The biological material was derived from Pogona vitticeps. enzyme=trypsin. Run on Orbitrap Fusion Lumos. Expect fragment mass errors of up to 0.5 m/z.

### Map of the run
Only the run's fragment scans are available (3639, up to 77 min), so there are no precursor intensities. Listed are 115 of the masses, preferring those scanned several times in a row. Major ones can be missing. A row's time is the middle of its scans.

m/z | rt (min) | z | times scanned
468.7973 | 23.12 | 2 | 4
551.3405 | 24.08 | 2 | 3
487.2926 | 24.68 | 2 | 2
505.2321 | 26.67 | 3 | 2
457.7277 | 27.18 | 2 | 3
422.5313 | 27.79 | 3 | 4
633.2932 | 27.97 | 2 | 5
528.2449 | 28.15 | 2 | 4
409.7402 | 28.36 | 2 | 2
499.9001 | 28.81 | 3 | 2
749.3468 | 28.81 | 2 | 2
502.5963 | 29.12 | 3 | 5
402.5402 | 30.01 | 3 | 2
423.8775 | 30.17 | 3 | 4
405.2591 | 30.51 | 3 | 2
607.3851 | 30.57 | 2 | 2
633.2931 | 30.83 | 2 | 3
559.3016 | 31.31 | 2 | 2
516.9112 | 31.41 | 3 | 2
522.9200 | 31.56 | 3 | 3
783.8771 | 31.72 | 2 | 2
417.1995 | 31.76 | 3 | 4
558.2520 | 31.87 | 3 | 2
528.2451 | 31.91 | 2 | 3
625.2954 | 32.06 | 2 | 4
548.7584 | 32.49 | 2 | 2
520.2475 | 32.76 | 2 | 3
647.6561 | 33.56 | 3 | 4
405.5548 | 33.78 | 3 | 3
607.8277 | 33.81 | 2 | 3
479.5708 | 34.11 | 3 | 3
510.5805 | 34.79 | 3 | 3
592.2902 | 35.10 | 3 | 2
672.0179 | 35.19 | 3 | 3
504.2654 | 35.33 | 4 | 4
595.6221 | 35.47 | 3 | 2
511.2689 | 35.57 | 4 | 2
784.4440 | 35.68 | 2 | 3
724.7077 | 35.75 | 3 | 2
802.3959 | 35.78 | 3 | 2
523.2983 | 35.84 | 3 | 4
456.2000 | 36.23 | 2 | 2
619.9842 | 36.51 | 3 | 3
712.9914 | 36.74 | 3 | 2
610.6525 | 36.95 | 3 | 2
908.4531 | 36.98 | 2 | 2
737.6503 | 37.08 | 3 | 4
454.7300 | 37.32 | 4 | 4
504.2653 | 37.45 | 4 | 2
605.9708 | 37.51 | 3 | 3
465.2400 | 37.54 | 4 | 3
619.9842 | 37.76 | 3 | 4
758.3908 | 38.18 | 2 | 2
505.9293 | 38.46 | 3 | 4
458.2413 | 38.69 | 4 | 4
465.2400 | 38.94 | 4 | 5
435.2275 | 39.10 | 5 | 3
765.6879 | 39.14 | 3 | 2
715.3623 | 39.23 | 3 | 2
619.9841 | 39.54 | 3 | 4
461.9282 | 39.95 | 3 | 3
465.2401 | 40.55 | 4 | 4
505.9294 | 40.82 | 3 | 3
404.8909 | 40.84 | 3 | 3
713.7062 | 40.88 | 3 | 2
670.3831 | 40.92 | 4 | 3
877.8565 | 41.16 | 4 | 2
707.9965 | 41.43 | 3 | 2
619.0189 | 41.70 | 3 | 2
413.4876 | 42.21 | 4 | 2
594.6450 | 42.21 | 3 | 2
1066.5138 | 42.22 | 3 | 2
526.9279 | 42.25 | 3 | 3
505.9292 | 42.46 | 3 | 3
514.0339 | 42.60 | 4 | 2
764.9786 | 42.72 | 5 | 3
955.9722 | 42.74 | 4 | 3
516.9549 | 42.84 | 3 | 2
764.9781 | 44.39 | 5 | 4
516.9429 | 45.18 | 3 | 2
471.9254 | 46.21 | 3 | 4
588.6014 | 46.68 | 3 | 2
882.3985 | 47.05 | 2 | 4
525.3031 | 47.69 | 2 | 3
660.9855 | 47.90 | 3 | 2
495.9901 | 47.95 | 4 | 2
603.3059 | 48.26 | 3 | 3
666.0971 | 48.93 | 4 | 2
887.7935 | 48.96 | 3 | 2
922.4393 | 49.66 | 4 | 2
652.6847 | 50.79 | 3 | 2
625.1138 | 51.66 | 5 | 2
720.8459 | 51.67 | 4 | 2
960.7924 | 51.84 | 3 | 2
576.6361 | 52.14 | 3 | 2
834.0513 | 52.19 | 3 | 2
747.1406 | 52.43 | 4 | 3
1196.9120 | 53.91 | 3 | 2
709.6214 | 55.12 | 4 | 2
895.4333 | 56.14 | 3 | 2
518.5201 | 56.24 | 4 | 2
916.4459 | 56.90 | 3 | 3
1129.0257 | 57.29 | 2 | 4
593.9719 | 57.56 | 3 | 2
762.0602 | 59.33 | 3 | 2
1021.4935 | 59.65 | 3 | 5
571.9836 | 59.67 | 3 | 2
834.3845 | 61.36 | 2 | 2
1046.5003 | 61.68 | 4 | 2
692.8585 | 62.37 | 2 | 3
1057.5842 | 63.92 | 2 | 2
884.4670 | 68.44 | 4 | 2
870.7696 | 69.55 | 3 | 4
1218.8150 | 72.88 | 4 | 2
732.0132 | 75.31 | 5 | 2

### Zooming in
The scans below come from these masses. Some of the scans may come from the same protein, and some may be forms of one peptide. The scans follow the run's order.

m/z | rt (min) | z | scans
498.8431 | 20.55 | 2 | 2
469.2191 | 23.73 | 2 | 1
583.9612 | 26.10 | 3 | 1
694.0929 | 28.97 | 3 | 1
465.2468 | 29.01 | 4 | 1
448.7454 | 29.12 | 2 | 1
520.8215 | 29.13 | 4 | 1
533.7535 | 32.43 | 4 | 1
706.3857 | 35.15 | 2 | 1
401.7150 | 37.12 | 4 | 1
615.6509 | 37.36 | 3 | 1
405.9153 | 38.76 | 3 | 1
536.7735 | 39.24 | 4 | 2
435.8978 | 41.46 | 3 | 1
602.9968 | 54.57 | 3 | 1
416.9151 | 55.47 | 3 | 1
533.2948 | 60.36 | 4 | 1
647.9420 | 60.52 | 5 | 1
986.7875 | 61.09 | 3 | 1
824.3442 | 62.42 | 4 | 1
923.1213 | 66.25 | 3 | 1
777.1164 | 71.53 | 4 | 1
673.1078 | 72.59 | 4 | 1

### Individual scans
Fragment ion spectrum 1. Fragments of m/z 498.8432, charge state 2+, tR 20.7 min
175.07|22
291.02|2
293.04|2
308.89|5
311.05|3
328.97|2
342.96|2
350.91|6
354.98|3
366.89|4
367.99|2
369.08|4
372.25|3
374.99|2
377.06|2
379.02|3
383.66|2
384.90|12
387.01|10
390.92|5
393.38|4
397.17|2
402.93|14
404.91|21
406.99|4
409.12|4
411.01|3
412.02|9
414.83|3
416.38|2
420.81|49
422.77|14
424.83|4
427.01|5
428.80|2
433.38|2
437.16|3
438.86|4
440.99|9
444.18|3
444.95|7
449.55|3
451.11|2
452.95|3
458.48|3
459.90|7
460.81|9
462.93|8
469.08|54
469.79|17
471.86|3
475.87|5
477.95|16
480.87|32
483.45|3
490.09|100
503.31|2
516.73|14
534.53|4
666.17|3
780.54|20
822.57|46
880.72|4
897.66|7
Hits: unidentified

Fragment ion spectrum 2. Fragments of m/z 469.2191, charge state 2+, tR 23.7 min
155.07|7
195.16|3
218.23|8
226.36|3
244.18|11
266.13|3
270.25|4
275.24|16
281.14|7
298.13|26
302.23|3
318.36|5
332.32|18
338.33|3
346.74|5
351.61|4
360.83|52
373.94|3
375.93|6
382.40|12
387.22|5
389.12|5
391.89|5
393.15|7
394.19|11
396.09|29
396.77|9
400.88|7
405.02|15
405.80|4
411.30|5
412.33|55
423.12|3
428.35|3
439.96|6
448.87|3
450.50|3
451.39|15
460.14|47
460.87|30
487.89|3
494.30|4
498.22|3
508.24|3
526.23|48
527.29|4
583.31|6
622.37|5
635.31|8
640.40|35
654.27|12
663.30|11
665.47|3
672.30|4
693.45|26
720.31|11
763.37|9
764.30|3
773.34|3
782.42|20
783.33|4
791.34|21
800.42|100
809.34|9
Hits:
  HC(cam)LDHGAK (99%)
Identified fragments:
ion	m/z
y2	218.23
y3	275.24
b2	298.13
b5++	332.32
b6++	360.83
b3-H2O	393.15
b3-NH3 or y4-H2O	394.19
b3	411.30
y4	412.33
prec-H2O++	460.14
a4	498.22
b4-H2O	508.24
b4	526.23
y6-H2O	622.37
a5	635.31
y6	640.40
b5	663.30
b6	720.31
a7	763.37
b7-H2O	773.34
y7-H2O	782.42
b7	791.34
y7	800.42

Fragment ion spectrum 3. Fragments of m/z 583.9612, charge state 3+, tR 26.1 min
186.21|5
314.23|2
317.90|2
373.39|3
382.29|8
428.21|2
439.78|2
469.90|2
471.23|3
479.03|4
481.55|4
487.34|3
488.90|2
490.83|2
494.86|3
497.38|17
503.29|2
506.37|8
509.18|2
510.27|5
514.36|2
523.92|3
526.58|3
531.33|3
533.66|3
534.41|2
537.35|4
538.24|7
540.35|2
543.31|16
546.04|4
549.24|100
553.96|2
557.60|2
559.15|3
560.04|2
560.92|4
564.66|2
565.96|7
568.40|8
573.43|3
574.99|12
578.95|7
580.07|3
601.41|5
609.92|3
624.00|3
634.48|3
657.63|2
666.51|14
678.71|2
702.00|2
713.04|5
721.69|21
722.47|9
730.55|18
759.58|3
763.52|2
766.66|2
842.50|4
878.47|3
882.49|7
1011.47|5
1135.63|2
Hits: no reliable match

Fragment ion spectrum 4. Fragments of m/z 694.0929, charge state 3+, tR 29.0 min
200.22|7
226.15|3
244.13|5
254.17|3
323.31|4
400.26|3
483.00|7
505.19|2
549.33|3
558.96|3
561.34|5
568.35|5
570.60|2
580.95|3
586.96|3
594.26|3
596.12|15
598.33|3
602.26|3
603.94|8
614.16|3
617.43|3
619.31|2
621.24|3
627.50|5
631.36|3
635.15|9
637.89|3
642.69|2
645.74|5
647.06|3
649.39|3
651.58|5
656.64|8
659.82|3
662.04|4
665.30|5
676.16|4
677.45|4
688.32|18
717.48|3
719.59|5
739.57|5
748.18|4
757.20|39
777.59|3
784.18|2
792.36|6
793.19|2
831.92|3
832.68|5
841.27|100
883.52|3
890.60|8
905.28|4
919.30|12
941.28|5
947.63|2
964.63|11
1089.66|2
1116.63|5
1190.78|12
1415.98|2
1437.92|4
Hits:
  LSAKPAPPKPEPKPKKAAPK (99%)
Identified fragments:
ion	m/z
y2-H2O	226.15
b3-H2O	254.17
b4	400.26
b11++	558.96
b6	568.35
y11++	596.12
y17+++	603.94
y19+++	656.64
y12++	659.82
b7	665.30
prec-H2O+++	688.32
y7	739.57
y14++	757.20
y16++	841.27
b17++	883.52
b9	890.60
y17++	905.28
b18++	919.30
y9-NH3	947.63
y9	964.63
b11	1116.63
y11	1190.78
y13	1415.98

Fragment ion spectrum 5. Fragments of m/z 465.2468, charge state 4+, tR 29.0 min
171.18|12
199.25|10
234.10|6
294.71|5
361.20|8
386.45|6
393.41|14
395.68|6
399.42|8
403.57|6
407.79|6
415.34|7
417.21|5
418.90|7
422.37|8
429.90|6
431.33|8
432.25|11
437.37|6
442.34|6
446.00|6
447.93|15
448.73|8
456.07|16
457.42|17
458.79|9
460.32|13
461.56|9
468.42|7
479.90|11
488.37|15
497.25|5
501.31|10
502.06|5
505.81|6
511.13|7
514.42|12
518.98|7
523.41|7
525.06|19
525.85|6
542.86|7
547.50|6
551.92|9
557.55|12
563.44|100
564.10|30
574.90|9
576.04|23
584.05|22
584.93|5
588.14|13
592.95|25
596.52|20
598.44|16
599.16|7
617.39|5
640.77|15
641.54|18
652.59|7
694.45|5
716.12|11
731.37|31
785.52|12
Hits: no confident match

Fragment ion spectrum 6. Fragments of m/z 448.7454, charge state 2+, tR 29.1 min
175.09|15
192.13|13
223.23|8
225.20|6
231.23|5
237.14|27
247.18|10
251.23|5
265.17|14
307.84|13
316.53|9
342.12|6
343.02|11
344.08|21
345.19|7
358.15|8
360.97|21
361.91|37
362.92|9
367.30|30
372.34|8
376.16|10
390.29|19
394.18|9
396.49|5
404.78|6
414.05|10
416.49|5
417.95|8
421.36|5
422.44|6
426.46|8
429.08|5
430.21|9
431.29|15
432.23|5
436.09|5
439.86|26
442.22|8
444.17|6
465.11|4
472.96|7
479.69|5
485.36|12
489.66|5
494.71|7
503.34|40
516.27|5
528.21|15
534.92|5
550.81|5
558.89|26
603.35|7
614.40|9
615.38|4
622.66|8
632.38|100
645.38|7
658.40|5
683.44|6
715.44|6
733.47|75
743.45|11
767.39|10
Hits:
  YTEISKR (98%)
Identified fragments:
ion	m/z
y1	175.09
a2	237.14
b2-H2O	247.18
b2	265.17
b6++	361.91
y6++	367.30
b3-H2O	376.16
y3	390.29
b3	394.18
prec-H2O++	439.86
y4-H2O	485.36
y4	503.34
y5-H2O	614.40
y5	632.38
y6-H2O	715.44
y6	733.47

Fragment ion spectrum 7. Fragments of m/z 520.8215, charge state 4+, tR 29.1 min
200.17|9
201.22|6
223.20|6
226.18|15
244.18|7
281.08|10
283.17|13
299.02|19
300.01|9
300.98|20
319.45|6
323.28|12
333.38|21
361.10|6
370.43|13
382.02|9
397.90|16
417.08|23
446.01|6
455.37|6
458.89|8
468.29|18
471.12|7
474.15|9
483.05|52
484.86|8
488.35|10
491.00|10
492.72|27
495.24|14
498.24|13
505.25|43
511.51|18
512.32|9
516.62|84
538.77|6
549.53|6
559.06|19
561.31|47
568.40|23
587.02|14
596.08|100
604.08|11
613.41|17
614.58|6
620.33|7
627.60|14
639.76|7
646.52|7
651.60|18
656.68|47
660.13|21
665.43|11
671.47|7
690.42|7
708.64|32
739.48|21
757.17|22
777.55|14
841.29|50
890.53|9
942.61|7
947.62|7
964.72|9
Same neutral mass as scan 4, at another charge and at about the same time. Shared peaks include scan 4's b11++, y7, y9, y11++, y12++, y14++, y16++ and y19+++.
Hits:
  LSAKPAPPKPEPKPKKAAPK (99%)
Identified fragments:
ion	m/z
y2-H2O	226.18
b7++	333.38
y7++	370.43
b8++	382.02
y11+++	397.90
b9++	446.01
y9++	483.05
y14+++	505.25
prec-H2O++++	516.62
b11++	559.06
y16+++	561.31
b6	568.40
y11++	596.08
y18+++	627.60
y19+++	656.68
y12++	660.13
b7	665.43
b13++	671.47
y13++	708.64
y7	739.48
y14++	757.17
y16++	841.29
b9	890.53
y9-NH3	947.62
y9	964.72

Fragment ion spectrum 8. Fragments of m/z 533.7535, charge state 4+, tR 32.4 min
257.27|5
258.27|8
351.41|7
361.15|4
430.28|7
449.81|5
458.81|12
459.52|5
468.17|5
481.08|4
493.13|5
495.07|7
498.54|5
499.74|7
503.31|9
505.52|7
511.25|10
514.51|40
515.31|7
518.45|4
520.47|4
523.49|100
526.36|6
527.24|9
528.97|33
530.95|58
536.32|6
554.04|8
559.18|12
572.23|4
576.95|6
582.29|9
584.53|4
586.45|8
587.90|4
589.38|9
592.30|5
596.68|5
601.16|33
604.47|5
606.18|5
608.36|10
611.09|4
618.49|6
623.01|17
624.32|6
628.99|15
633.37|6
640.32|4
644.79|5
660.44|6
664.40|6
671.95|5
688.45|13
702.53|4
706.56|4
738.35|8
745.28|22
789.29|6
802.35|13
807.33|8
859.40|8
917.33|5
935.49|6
Hits: no confident match

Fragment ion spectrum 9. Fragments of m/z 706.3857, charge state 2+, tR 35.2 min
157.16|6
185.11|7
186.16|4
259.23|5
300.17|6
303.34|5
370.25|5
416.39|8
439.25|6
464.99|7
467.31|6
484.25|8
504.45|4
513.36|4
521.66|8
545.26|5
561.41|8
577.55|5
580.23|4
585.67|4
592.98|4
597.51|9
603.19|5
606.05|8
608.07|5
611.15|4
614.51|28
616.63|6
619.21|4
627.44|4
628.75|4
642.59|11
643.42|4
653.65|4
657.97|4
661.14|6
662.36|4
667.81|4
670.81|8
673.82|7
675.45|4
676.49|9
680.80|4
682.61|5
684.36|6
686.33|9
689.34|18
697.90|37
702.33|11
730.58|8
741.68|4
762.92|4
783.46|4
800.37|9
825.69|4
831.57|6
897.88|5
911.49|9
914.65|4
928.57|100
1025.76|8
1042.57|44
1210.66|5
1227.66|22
Hits:
  ALGQNPTNAEIRK (99%)
Identified fragments:
ion	m/z
a2	157.16
b2	185.11
y2	303.34
b4	370.25
y3 or y7++	416.39
y8++	464.99
b5-NH3	467.31
b5	484.25
y4	545.26
y11++	614.51
y6	730.58
y7	831.57
y8-NH3	911.49
y8	928.57
y9	1042.57
y11-NH3	1210.66
y11	1227.66

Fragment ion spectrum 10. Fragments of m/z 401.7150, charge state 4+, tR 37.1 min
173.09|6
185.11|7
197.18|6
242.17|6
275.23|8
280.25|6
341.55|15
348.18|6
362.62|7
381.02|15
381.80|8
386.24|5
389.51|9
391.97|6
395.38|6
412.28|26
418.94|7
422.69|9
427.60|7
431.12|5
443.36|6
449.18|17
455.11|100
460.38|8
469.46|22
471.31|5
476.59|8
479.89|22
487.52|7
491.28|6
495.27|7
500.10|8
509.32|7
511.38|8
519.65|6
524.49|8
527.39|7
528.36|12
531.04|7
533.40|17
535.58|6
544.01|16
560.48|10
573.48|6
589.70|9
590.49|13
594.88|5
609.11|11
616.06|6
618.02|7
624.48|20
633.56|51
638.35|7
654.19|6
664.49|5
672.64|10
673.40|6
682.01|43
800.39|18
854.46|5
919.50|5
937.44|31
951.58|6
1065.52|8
Relative to scan 2, the neutral mass is about 666.41 Da heavier. Recurring here: scan 2's y3, y4 and y7.
Hits:
  AAVPSIKHC(cam)LDHGAK (99%)
Identified fragments:
ion	m/z
b3	242.17
y3	275.23
y4	412.28
y11+++	422.69
y12+++	455.11
y8++	469.46
y5-H2O	509.32
y5	527.39
y9++	533.40
y10++	589.70
y11-H2O++	624.48
y11++	633.56
y12++	682.01
y7	800.39
y8	937.44
y9	1065.52

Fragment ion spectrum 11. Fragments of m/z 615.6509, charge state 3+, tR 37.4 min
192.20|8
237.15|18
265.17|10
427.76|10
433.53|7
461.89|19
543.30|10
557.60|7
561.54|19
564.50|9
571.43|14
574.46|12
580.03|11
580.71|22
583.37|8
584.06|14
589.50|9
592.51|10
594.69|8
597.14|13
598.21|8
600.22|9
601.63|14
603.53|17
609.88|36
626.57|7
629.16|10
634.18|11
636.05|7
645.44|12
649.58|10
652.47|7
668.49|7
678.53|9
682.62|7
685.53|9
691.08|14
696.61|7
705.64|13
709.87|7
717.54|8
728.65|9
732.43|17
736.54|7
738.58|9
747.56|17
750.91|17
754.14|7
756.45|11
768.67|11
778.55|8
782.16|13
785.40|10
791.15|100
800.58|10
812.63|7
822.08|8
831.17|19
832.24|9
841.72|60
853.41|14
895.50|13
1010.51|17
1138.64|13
Hits:
  YTSLNKKDYSGQDVVK (99%)
Identified fragments:
ion	m/z
a2	237.15
b2	265.17
b9++	557.60
prec-H2O+++	609.88
y11++	634.18
y6	645.44
y12++	691.08
y7	732.43
y13-H2O++	738.58
y13++	747.56
b13++	750.91
y14++	791.15
b14++	800.58
y15++	841.72
y8	895.50
y9	1010.51
y10	1138.64

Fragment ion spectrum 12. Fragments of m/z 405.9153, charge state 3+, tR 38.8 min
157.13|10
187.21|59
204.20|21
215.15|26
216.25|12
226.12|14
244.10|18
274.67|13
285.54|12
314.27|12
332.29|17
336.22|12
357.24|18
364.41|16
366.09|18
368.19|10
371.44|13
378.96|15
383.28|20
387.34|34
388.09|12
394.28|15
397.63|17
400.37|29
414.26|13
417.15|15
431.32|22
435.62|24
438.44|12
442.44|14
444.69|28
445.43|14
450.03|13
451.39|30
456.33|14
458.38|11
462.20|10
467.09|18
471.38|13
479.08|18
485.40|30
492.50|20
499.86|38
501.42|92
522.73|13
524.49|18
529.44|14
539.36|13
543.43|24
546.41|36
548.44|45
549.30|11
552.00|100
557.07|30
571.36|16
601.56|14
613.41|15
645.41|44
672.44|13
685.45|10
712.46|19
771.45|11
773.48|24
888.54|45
Hits:
  LTLDKVDVKGK (99%)
Identified fragments:
ion	m/z
a2	187.21
y2	204.20
b2	215.15
y3-H2O or y6-H2O++	314.27
y3	332.29
y7++	387.34
y4-NH3	414.26
y4	431.32
y8++	444.69
y9++	501.42
y5	546.41
y10++	552.00
b5	571.36
y6	645.41
y7	773.48
y8	888.54

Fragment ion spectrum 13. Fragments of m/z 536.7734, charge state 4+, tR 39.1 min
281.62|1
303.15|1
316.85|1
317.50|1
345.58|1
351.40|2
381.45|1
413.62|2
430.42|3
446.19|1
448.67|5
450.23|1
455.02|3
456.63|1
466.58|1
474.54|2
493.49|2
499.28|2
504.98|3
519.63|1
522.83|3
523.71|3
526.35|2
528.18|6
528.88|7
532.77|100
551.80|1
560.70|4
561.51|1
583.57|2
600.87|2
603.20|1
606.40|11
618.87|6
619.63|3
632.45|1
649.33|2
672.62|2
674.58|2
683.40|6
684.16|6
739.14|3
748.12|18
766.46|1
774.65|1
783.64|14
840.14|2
Hits: unknown

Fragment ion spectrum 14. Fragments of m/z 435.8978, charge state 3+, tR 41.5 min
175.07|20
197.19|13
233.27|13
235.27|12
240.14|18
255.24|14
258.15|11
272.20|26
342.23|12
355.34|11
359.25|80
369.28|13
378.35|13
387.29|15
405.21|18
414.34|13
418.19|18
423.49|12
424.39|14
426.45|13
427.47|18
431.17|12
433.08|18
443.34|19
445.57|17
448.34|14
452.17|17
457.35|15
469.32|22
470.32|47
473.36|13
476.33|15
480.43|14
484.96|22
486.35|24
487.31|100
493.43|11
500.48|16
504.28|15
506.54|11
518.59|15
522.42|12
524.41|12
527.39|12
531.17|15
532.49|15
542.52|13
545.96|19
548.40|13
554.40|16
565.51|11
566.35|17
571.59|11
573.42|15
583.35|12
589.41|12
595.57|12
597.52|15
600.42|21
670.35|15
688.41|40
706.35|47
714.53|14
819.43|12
Hits:
  EKFVSDLQSPR (99%)
Identified fragments:
ion	m/z
y1	175.07
b2-H2O	240.14
b2	258.15
y2	272.20
y3-NH3	342.23
y3	359.25
b3	405.21
y4-H2O	469.32
a4	476.33
y4	487.31
b4	504.28
b10++	566.35
y5	600.42
b6	706.35
b7	819.43

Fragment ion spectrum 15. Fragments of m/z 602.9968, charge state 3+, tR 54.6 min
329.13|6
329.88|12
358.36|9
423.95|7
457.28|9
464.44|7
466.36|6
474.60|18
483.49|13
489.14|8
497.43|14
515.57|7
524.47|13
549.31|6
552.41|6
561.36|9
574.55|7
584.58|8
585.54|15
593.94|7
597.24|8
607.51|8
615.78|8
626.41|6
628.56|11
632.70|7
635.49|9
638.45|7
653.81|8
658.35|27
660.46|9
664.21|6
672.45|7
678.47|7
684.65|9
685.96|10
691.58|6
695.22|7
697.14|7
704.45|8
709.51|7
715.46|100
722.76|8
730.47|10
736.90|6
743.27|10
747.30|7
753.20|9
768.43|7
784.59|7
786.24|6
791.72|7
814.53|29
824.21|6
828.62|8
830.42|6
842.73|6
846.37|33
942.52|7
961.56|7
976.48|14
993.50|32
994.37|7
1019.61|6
Hits:
  VKGFENGNFVGPTILSK (90%)
Identified fragments:
ion	m/z
y6++	329.88
y7++	358.36
b9++	497.43
y5 or b5	561.36
prec-H2O+++	597.24
y6 or b6-NH3	658.35
y7	715.46
y8	814.53
b8	846.37
y9	961.56
b9-NH3	976.48
b9	993.50
b9 13C	994.37

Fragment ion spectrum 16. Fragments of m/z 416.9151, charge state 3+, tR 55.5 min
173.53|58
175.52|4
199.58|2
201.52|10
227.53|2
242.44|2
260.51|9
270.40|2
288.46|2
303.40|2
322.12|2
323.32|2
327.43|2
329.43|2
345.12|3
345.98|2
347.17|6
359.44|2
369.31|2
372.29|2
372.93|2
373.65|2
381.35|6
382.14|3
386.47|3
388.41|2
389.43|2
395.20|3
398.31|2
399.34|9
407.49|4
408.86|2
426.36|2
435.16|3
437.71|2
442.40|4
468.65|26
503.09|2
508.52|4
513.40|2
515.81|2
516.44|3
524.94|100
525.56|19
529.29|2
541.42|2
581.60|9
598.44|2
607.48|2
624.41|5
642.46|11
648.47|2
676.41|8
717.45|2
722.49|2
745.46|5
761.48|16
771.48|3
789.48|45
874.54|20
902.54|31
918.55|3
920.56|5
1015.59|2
Hits:
  SLLGRDVTFLK (99%)
Identified fragments:
ion	m/z
a2	173.53
b2	201.52
y2-H2O	242.44
y2	260.51
y3	407.49
y8++	468.65
y4	508.52
y9++	524.94
y10++	581.60
y5	607.48
b6	642.46

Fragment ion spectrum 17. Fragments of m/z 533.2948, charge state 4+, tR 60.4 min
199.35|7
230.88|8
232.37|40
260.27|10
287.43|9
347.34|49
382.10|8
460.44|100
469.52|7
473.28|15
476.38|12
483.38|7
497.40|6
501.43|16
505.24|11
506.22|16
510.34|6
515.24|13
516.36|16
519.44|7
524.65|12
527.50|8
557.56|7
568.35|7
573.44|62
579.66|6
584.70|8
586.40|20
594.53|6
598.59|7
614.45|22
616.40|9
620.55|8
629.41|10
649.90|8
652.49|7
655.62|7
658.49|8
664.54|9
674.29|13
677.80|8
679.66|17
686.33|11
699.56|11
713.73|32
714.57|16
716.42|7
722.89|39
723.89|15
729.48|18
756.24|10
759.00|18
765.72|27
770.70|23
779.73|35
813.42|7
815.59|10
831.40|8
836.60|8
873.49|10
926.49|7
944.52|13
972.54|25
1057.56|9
Hits:
  VC(cam)KLIDSGVKEGASLLLDGR (99%)
Identified fragments:
ion	m/z
y4++	230.88
y2	232.37
b2	260.27
y5++	287.43
y3	347.34
y4	460.44
b4-H2O	483.38
b4	501.43
y5	573.44
b5	614.45
y12-H2O++	620.55
y12++	629.41
b13++	679.66
b14++	722.89
b6	729.48
y15++	759.00
b15-H2O++	770.70
b15++	779.73
y16++	815.59
b8	873.49
b9	972.54

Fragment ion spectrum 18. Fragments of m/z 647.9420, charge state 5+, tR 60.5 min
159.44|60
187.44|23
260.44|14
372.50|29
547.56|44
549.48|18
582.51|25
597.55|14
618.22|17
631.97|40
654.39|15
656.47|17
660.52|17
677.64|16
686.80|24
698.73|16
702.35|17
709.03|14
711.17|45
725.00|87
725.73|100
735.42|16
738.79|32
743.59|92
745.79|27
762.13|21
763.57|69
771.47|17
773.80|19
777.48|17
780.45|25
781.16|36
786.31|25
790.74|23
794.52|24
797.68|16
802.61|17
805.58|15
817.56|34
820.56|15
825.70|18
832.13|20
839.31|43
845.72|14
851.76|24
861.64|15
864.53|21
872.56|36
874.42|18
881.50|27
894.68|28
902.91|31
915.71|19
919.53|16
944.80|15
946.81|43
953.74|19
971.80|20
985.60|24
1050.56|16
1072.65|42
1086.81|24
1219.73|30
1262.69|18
Hits:
  SVVLMSHLGRPDGVPMPDKFSLEPVSAELK (99%)
Identified fragments:
ion	m/z
y7++	372.50
y5	547.56
b14++	725.00
y7	743.59
b15++	773.80
y14++	780.45
y22+++	790.74
b23+++	832.13
b16++	839.31
b24+++	864.53
y8	872.56
y16++	894.68
y25+++	902.91
y26+++	946.81
y9	985.60
y29+++	1050.56
y10	1072.65
y11	1219.73

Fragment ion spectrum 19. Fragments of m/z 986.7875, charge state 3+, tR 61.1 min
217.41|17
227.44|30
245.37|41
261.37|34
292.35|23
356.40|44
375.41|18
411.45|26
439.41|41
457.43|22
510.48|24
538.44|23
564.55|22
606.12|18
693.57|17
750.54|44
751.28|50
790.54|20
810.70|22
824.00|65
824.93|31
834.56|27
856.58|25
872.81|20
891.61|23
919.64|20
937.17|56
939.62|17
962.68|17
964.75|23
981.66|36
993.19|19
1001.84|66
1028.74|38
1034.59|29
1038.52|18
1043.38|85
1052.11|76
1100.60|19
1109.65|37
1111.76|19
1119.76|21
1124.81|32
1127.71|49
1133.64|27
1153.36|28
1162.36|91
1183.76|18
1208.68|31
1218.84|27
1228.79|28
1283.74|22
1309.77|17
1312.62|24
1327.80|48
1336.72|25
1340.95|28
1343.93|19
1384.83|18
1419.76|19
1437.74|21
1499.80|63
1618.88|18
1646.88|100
Hits:
  YGAFVKPQHVTVGDFPEETYGLEDEM (99%)
Identified fragments:
ion	m/z
b3	292.35
b4	439.41
b5	538.44
b10++	564.55
b14++	750.54
b15++	824.00
b16++	872.81
b8	891.61
b17++	937.17
b18++	1001.84
b9	1028.74
y18++	1034.59
b19++	1052.11
b10-H2O	1109.65
b20-H2O++	1124.81
b10	1127.71
b20++	1133.64
b21-H2O++	1153.36
b21++	1162.36
b22++	1218.84
b11	1228.79
b12-H2O	1309.77
y11	1312.62
b12	1327.80
b24++	1340.95
b13	1384.83
b14	1499.80
b15	1646.88

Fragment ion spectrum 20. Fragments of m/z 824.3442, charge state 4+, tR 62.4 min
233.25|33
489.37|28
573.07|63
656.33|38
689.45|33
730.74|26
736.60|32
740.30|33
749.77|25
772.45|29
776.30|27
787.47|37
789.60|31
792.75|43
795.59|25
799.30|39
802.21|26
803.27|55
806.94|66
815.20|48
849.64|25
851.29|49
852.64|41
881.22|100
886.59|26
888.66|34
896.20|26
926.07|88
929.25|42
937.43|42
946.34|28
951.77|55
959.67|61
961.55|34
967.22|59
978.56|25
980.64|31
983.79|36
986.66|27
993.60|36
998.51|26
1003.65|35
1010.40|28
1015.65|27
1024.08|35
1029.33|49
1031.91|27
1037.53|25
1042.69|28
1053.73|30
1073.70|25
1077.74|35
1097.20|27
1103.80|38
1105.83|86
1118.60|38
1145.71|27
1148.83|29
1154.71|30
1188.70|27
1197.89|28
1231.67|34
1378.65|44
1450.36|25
Hits:
  KEERPYC(cam)NIC(cam)EVFGHWTTSC(cam)NDDETF (90%)
Identified fragments:
ion	m/z
b17+++	736.60
y6	740.30
y13-H2O++	776.30
b19+++	799.30
b6	803.27
b20+++	852.64
b7-NH3	946.34
b23+++	967.22
b24+++	1010.40
b16++	1053.73
b17++	1103.80
b18-H2O++	1145.71
b18++	1154.71
b19++	1197.89
b23++	1450.36

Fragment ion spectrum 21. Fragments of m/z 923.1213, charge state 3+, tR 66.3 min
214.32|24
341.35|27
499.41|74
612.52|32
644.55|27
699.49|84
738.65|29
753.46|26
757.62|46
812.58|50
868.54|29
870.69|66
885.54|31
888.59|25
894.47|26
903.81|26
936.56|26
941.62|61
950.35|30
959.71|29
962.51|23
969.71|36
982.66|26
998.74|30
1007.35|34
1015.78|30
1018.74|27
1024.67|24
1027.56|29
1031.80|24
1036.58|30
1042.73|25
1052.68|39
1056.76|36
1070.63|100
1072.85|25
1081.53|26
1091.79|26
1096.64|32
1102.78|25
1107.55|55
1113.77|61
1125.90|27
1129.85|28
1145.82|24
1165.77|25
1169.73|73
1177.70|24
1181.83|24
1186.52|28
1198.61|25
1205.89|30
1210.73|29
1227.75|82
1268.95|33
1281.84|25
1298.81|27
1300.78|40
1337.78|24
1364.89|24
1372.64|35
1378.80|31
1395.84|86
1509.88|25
Hits:
  NC(cam)VGPEVEAAC(cam)ANPANGSVILLENLR (90%)
Identified fragments:
ion	m/z
y5	644.55
y6	757.62
b8-NH3	868.54
y7	870.69
b8	885.54
y8	969.71
b10	1027.56
y9	1056.76
y10	1113.77
y11-NH3	1210.73
y11	1227.75
y12-NH3	1281.84
y12	1298.81
b13	1372.64
y13	1395.84
y14	1509.88

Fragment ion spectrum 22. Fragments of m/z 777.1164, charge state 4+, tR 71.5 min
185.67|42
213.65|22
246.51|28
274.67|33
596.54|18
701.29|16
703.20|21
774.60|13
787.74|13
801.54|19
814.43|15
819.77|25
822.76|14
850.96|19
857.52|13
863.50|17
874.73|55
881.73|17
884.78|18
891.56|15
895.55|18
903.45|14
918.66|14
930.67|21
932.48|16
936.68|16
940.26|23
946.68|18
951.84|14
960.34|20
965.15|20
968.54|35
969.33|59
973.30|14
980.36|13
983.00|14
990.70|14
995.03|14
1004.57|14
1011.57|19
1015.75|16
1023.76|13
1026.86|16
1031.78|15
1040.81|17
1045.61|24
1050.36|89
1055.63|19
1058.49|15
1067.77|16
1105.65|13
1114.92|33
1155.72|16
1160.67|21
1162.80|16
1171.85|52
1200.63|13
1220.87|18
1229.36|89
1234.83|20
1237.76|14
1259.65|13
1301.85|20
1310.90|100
Hits:
  LVSWYDNEYGYSNRVVDLMVHMASKE (99%)
Identified fragments:
ion	m/z
y7	801.54
b14++	874.73
y8	932.48
y16++	940.26
y17++	968.54
y9	1045.61
y18++	1050.36
y19++	1114.92
y10	1160.67
y20++	1171.85
y21++	1229.36
y11	1259.65
y22++	1310.90

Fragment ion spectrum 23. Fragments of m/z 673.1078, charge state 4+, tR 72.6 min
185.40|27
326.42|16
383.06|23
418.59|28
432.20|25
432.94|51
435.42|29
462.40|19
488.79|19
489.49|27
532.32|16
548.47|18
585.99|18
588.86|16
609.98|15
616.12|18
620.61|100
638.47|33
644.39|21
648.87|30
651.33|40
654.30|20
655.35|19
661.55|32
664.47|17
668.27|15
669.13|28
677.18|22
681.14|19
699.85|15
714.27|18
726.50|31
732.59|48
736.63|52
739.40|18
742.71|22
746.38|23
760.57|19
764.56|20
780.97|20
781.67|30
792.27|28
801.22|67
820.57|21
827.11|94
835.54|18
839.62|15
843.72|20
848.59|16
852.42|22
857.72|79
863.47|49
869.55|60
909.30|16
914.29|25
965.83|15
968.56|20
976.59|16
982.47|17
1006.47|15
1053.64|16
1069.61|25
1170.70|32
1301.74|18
Hits:
  VIHDNFHIIEGLMTTVHAITATQK (99%)
Identified fragments:
ion	m/z
b7++	432.20
y8++	435.42
b8++	488.79
y5	548.47
y11++	585.99
b10++ or y17+++	609.98
b11++	638.47
y6-NH3	644.39
y12++	651.33
y6	661.55
b18+++	677.18
b6	726.50
y7	732.59
y14++	736.63
y20+++ or b20-H2O+++	742.71
b13++	760.57
y21+++	780.97
y15++	801.22
y16-H2O++ or b23+++	848.59
y8-NH3 or b15-H2O++	852.42
y16++	857.72
b7	863.47
y8	869.55
y17++	914.29
y9	968.56
b8	976.59
y18++	982.47
y10	1069.61
y11	1170.70
y12	1301.74

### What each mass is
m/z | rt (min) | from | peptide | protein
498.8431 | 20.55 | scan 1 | unknown | -
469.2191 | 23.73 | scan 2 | HC(cam)LDHGAK | PGK1
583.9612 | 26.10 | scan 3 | unknown | -
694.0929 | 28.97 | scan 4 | LSAKPAPPKPEPKPKKAAPK | HMGN2
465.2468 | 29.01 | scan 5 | unknown | -
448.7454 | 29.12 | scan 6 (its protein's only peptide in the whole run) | YTEISKR | NDUFA7 (rests on one peptide)
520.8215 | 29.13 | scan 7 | LSAKPAPPKPEPKPKKAAPK | HMGN2
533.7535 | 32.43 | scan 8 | unknown | -
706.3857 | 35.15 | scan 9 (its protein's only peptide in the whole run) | ALGQNPTNAEIRK | Calglandulin (A0A6J0T4W3) (rests on one peptide)
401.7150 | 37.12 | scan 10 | AAVPSIKHC(cam)LDHGAK | PGK1
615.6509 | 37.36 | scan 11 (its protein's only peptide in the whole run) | YTSLNKKDYSGQDVVK | WDR1 (rests on one peptide)
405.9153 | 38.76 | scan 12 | LTLDKVDVKGK | PGK1
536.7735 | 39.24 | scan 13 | unknown | -
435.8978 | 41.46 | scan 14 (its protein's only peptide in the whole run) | EKFVSDLQSPR | PDLIM7 (rests on one peptide)
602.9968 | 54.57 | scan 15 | VKGFENGNFVGPTILSK | ALDH6A1
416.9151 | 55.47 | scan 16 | SLLGRDVTFLK | PGK1
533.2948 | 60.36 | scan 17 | VC(cam)KLIDSGVKEGASLLLDGR | ALDH6A1
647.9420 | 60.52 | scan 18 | SVVLMSHLGRPDGVPMPDKFSLEPVSAELK | PGK1
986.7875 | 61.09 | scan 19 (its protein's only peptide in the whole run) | YGAFVKPQHVTVGDFPEETYGLEDEM | TBCB (rests on one peptide)
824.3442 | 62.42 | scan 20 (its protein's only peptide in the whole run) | KEERPYC(cam)NIC(cam)EVFGHWTTSC(cam)NDDETF | CLIP1 (rests on one peptide)
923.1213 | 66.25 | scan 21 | NC(cam)VGPEVEAAC(cam)ANPANGSVILLENLR | PGK1
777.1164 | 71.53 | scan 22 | LVSWYDNEYGYSNRVVDLMVHMASKE | GAPDH
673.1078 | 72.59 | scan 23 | VIHDNFHIIEGLMTTVHAITATQK | GAPDH

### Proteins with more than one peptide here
- Scans 2, 10, 12, 16, 18 and 21: 6 peptides of Phosphoglycerate kinase (PGK1, A0A6J0SUG5). These scans cover residues 7-17 and 42-123 of its 417 residues.
- Scans 15 and 17: 2 peptides of methylmalonate-semialdehyde dehydrogenase (CoA acylating) (ALDH6A1, A0A6J0UXF8). These scans cover residues 369-388 and 392-408 of its 537 residues.
- Scans 22 and 23: 2 peptides of Glyceraldehyde-3-phosphate dehydrogenase (GAPDH, A0A6J0UNX2). These scans cover residues 161-184 and 308-333 of its 333 residues.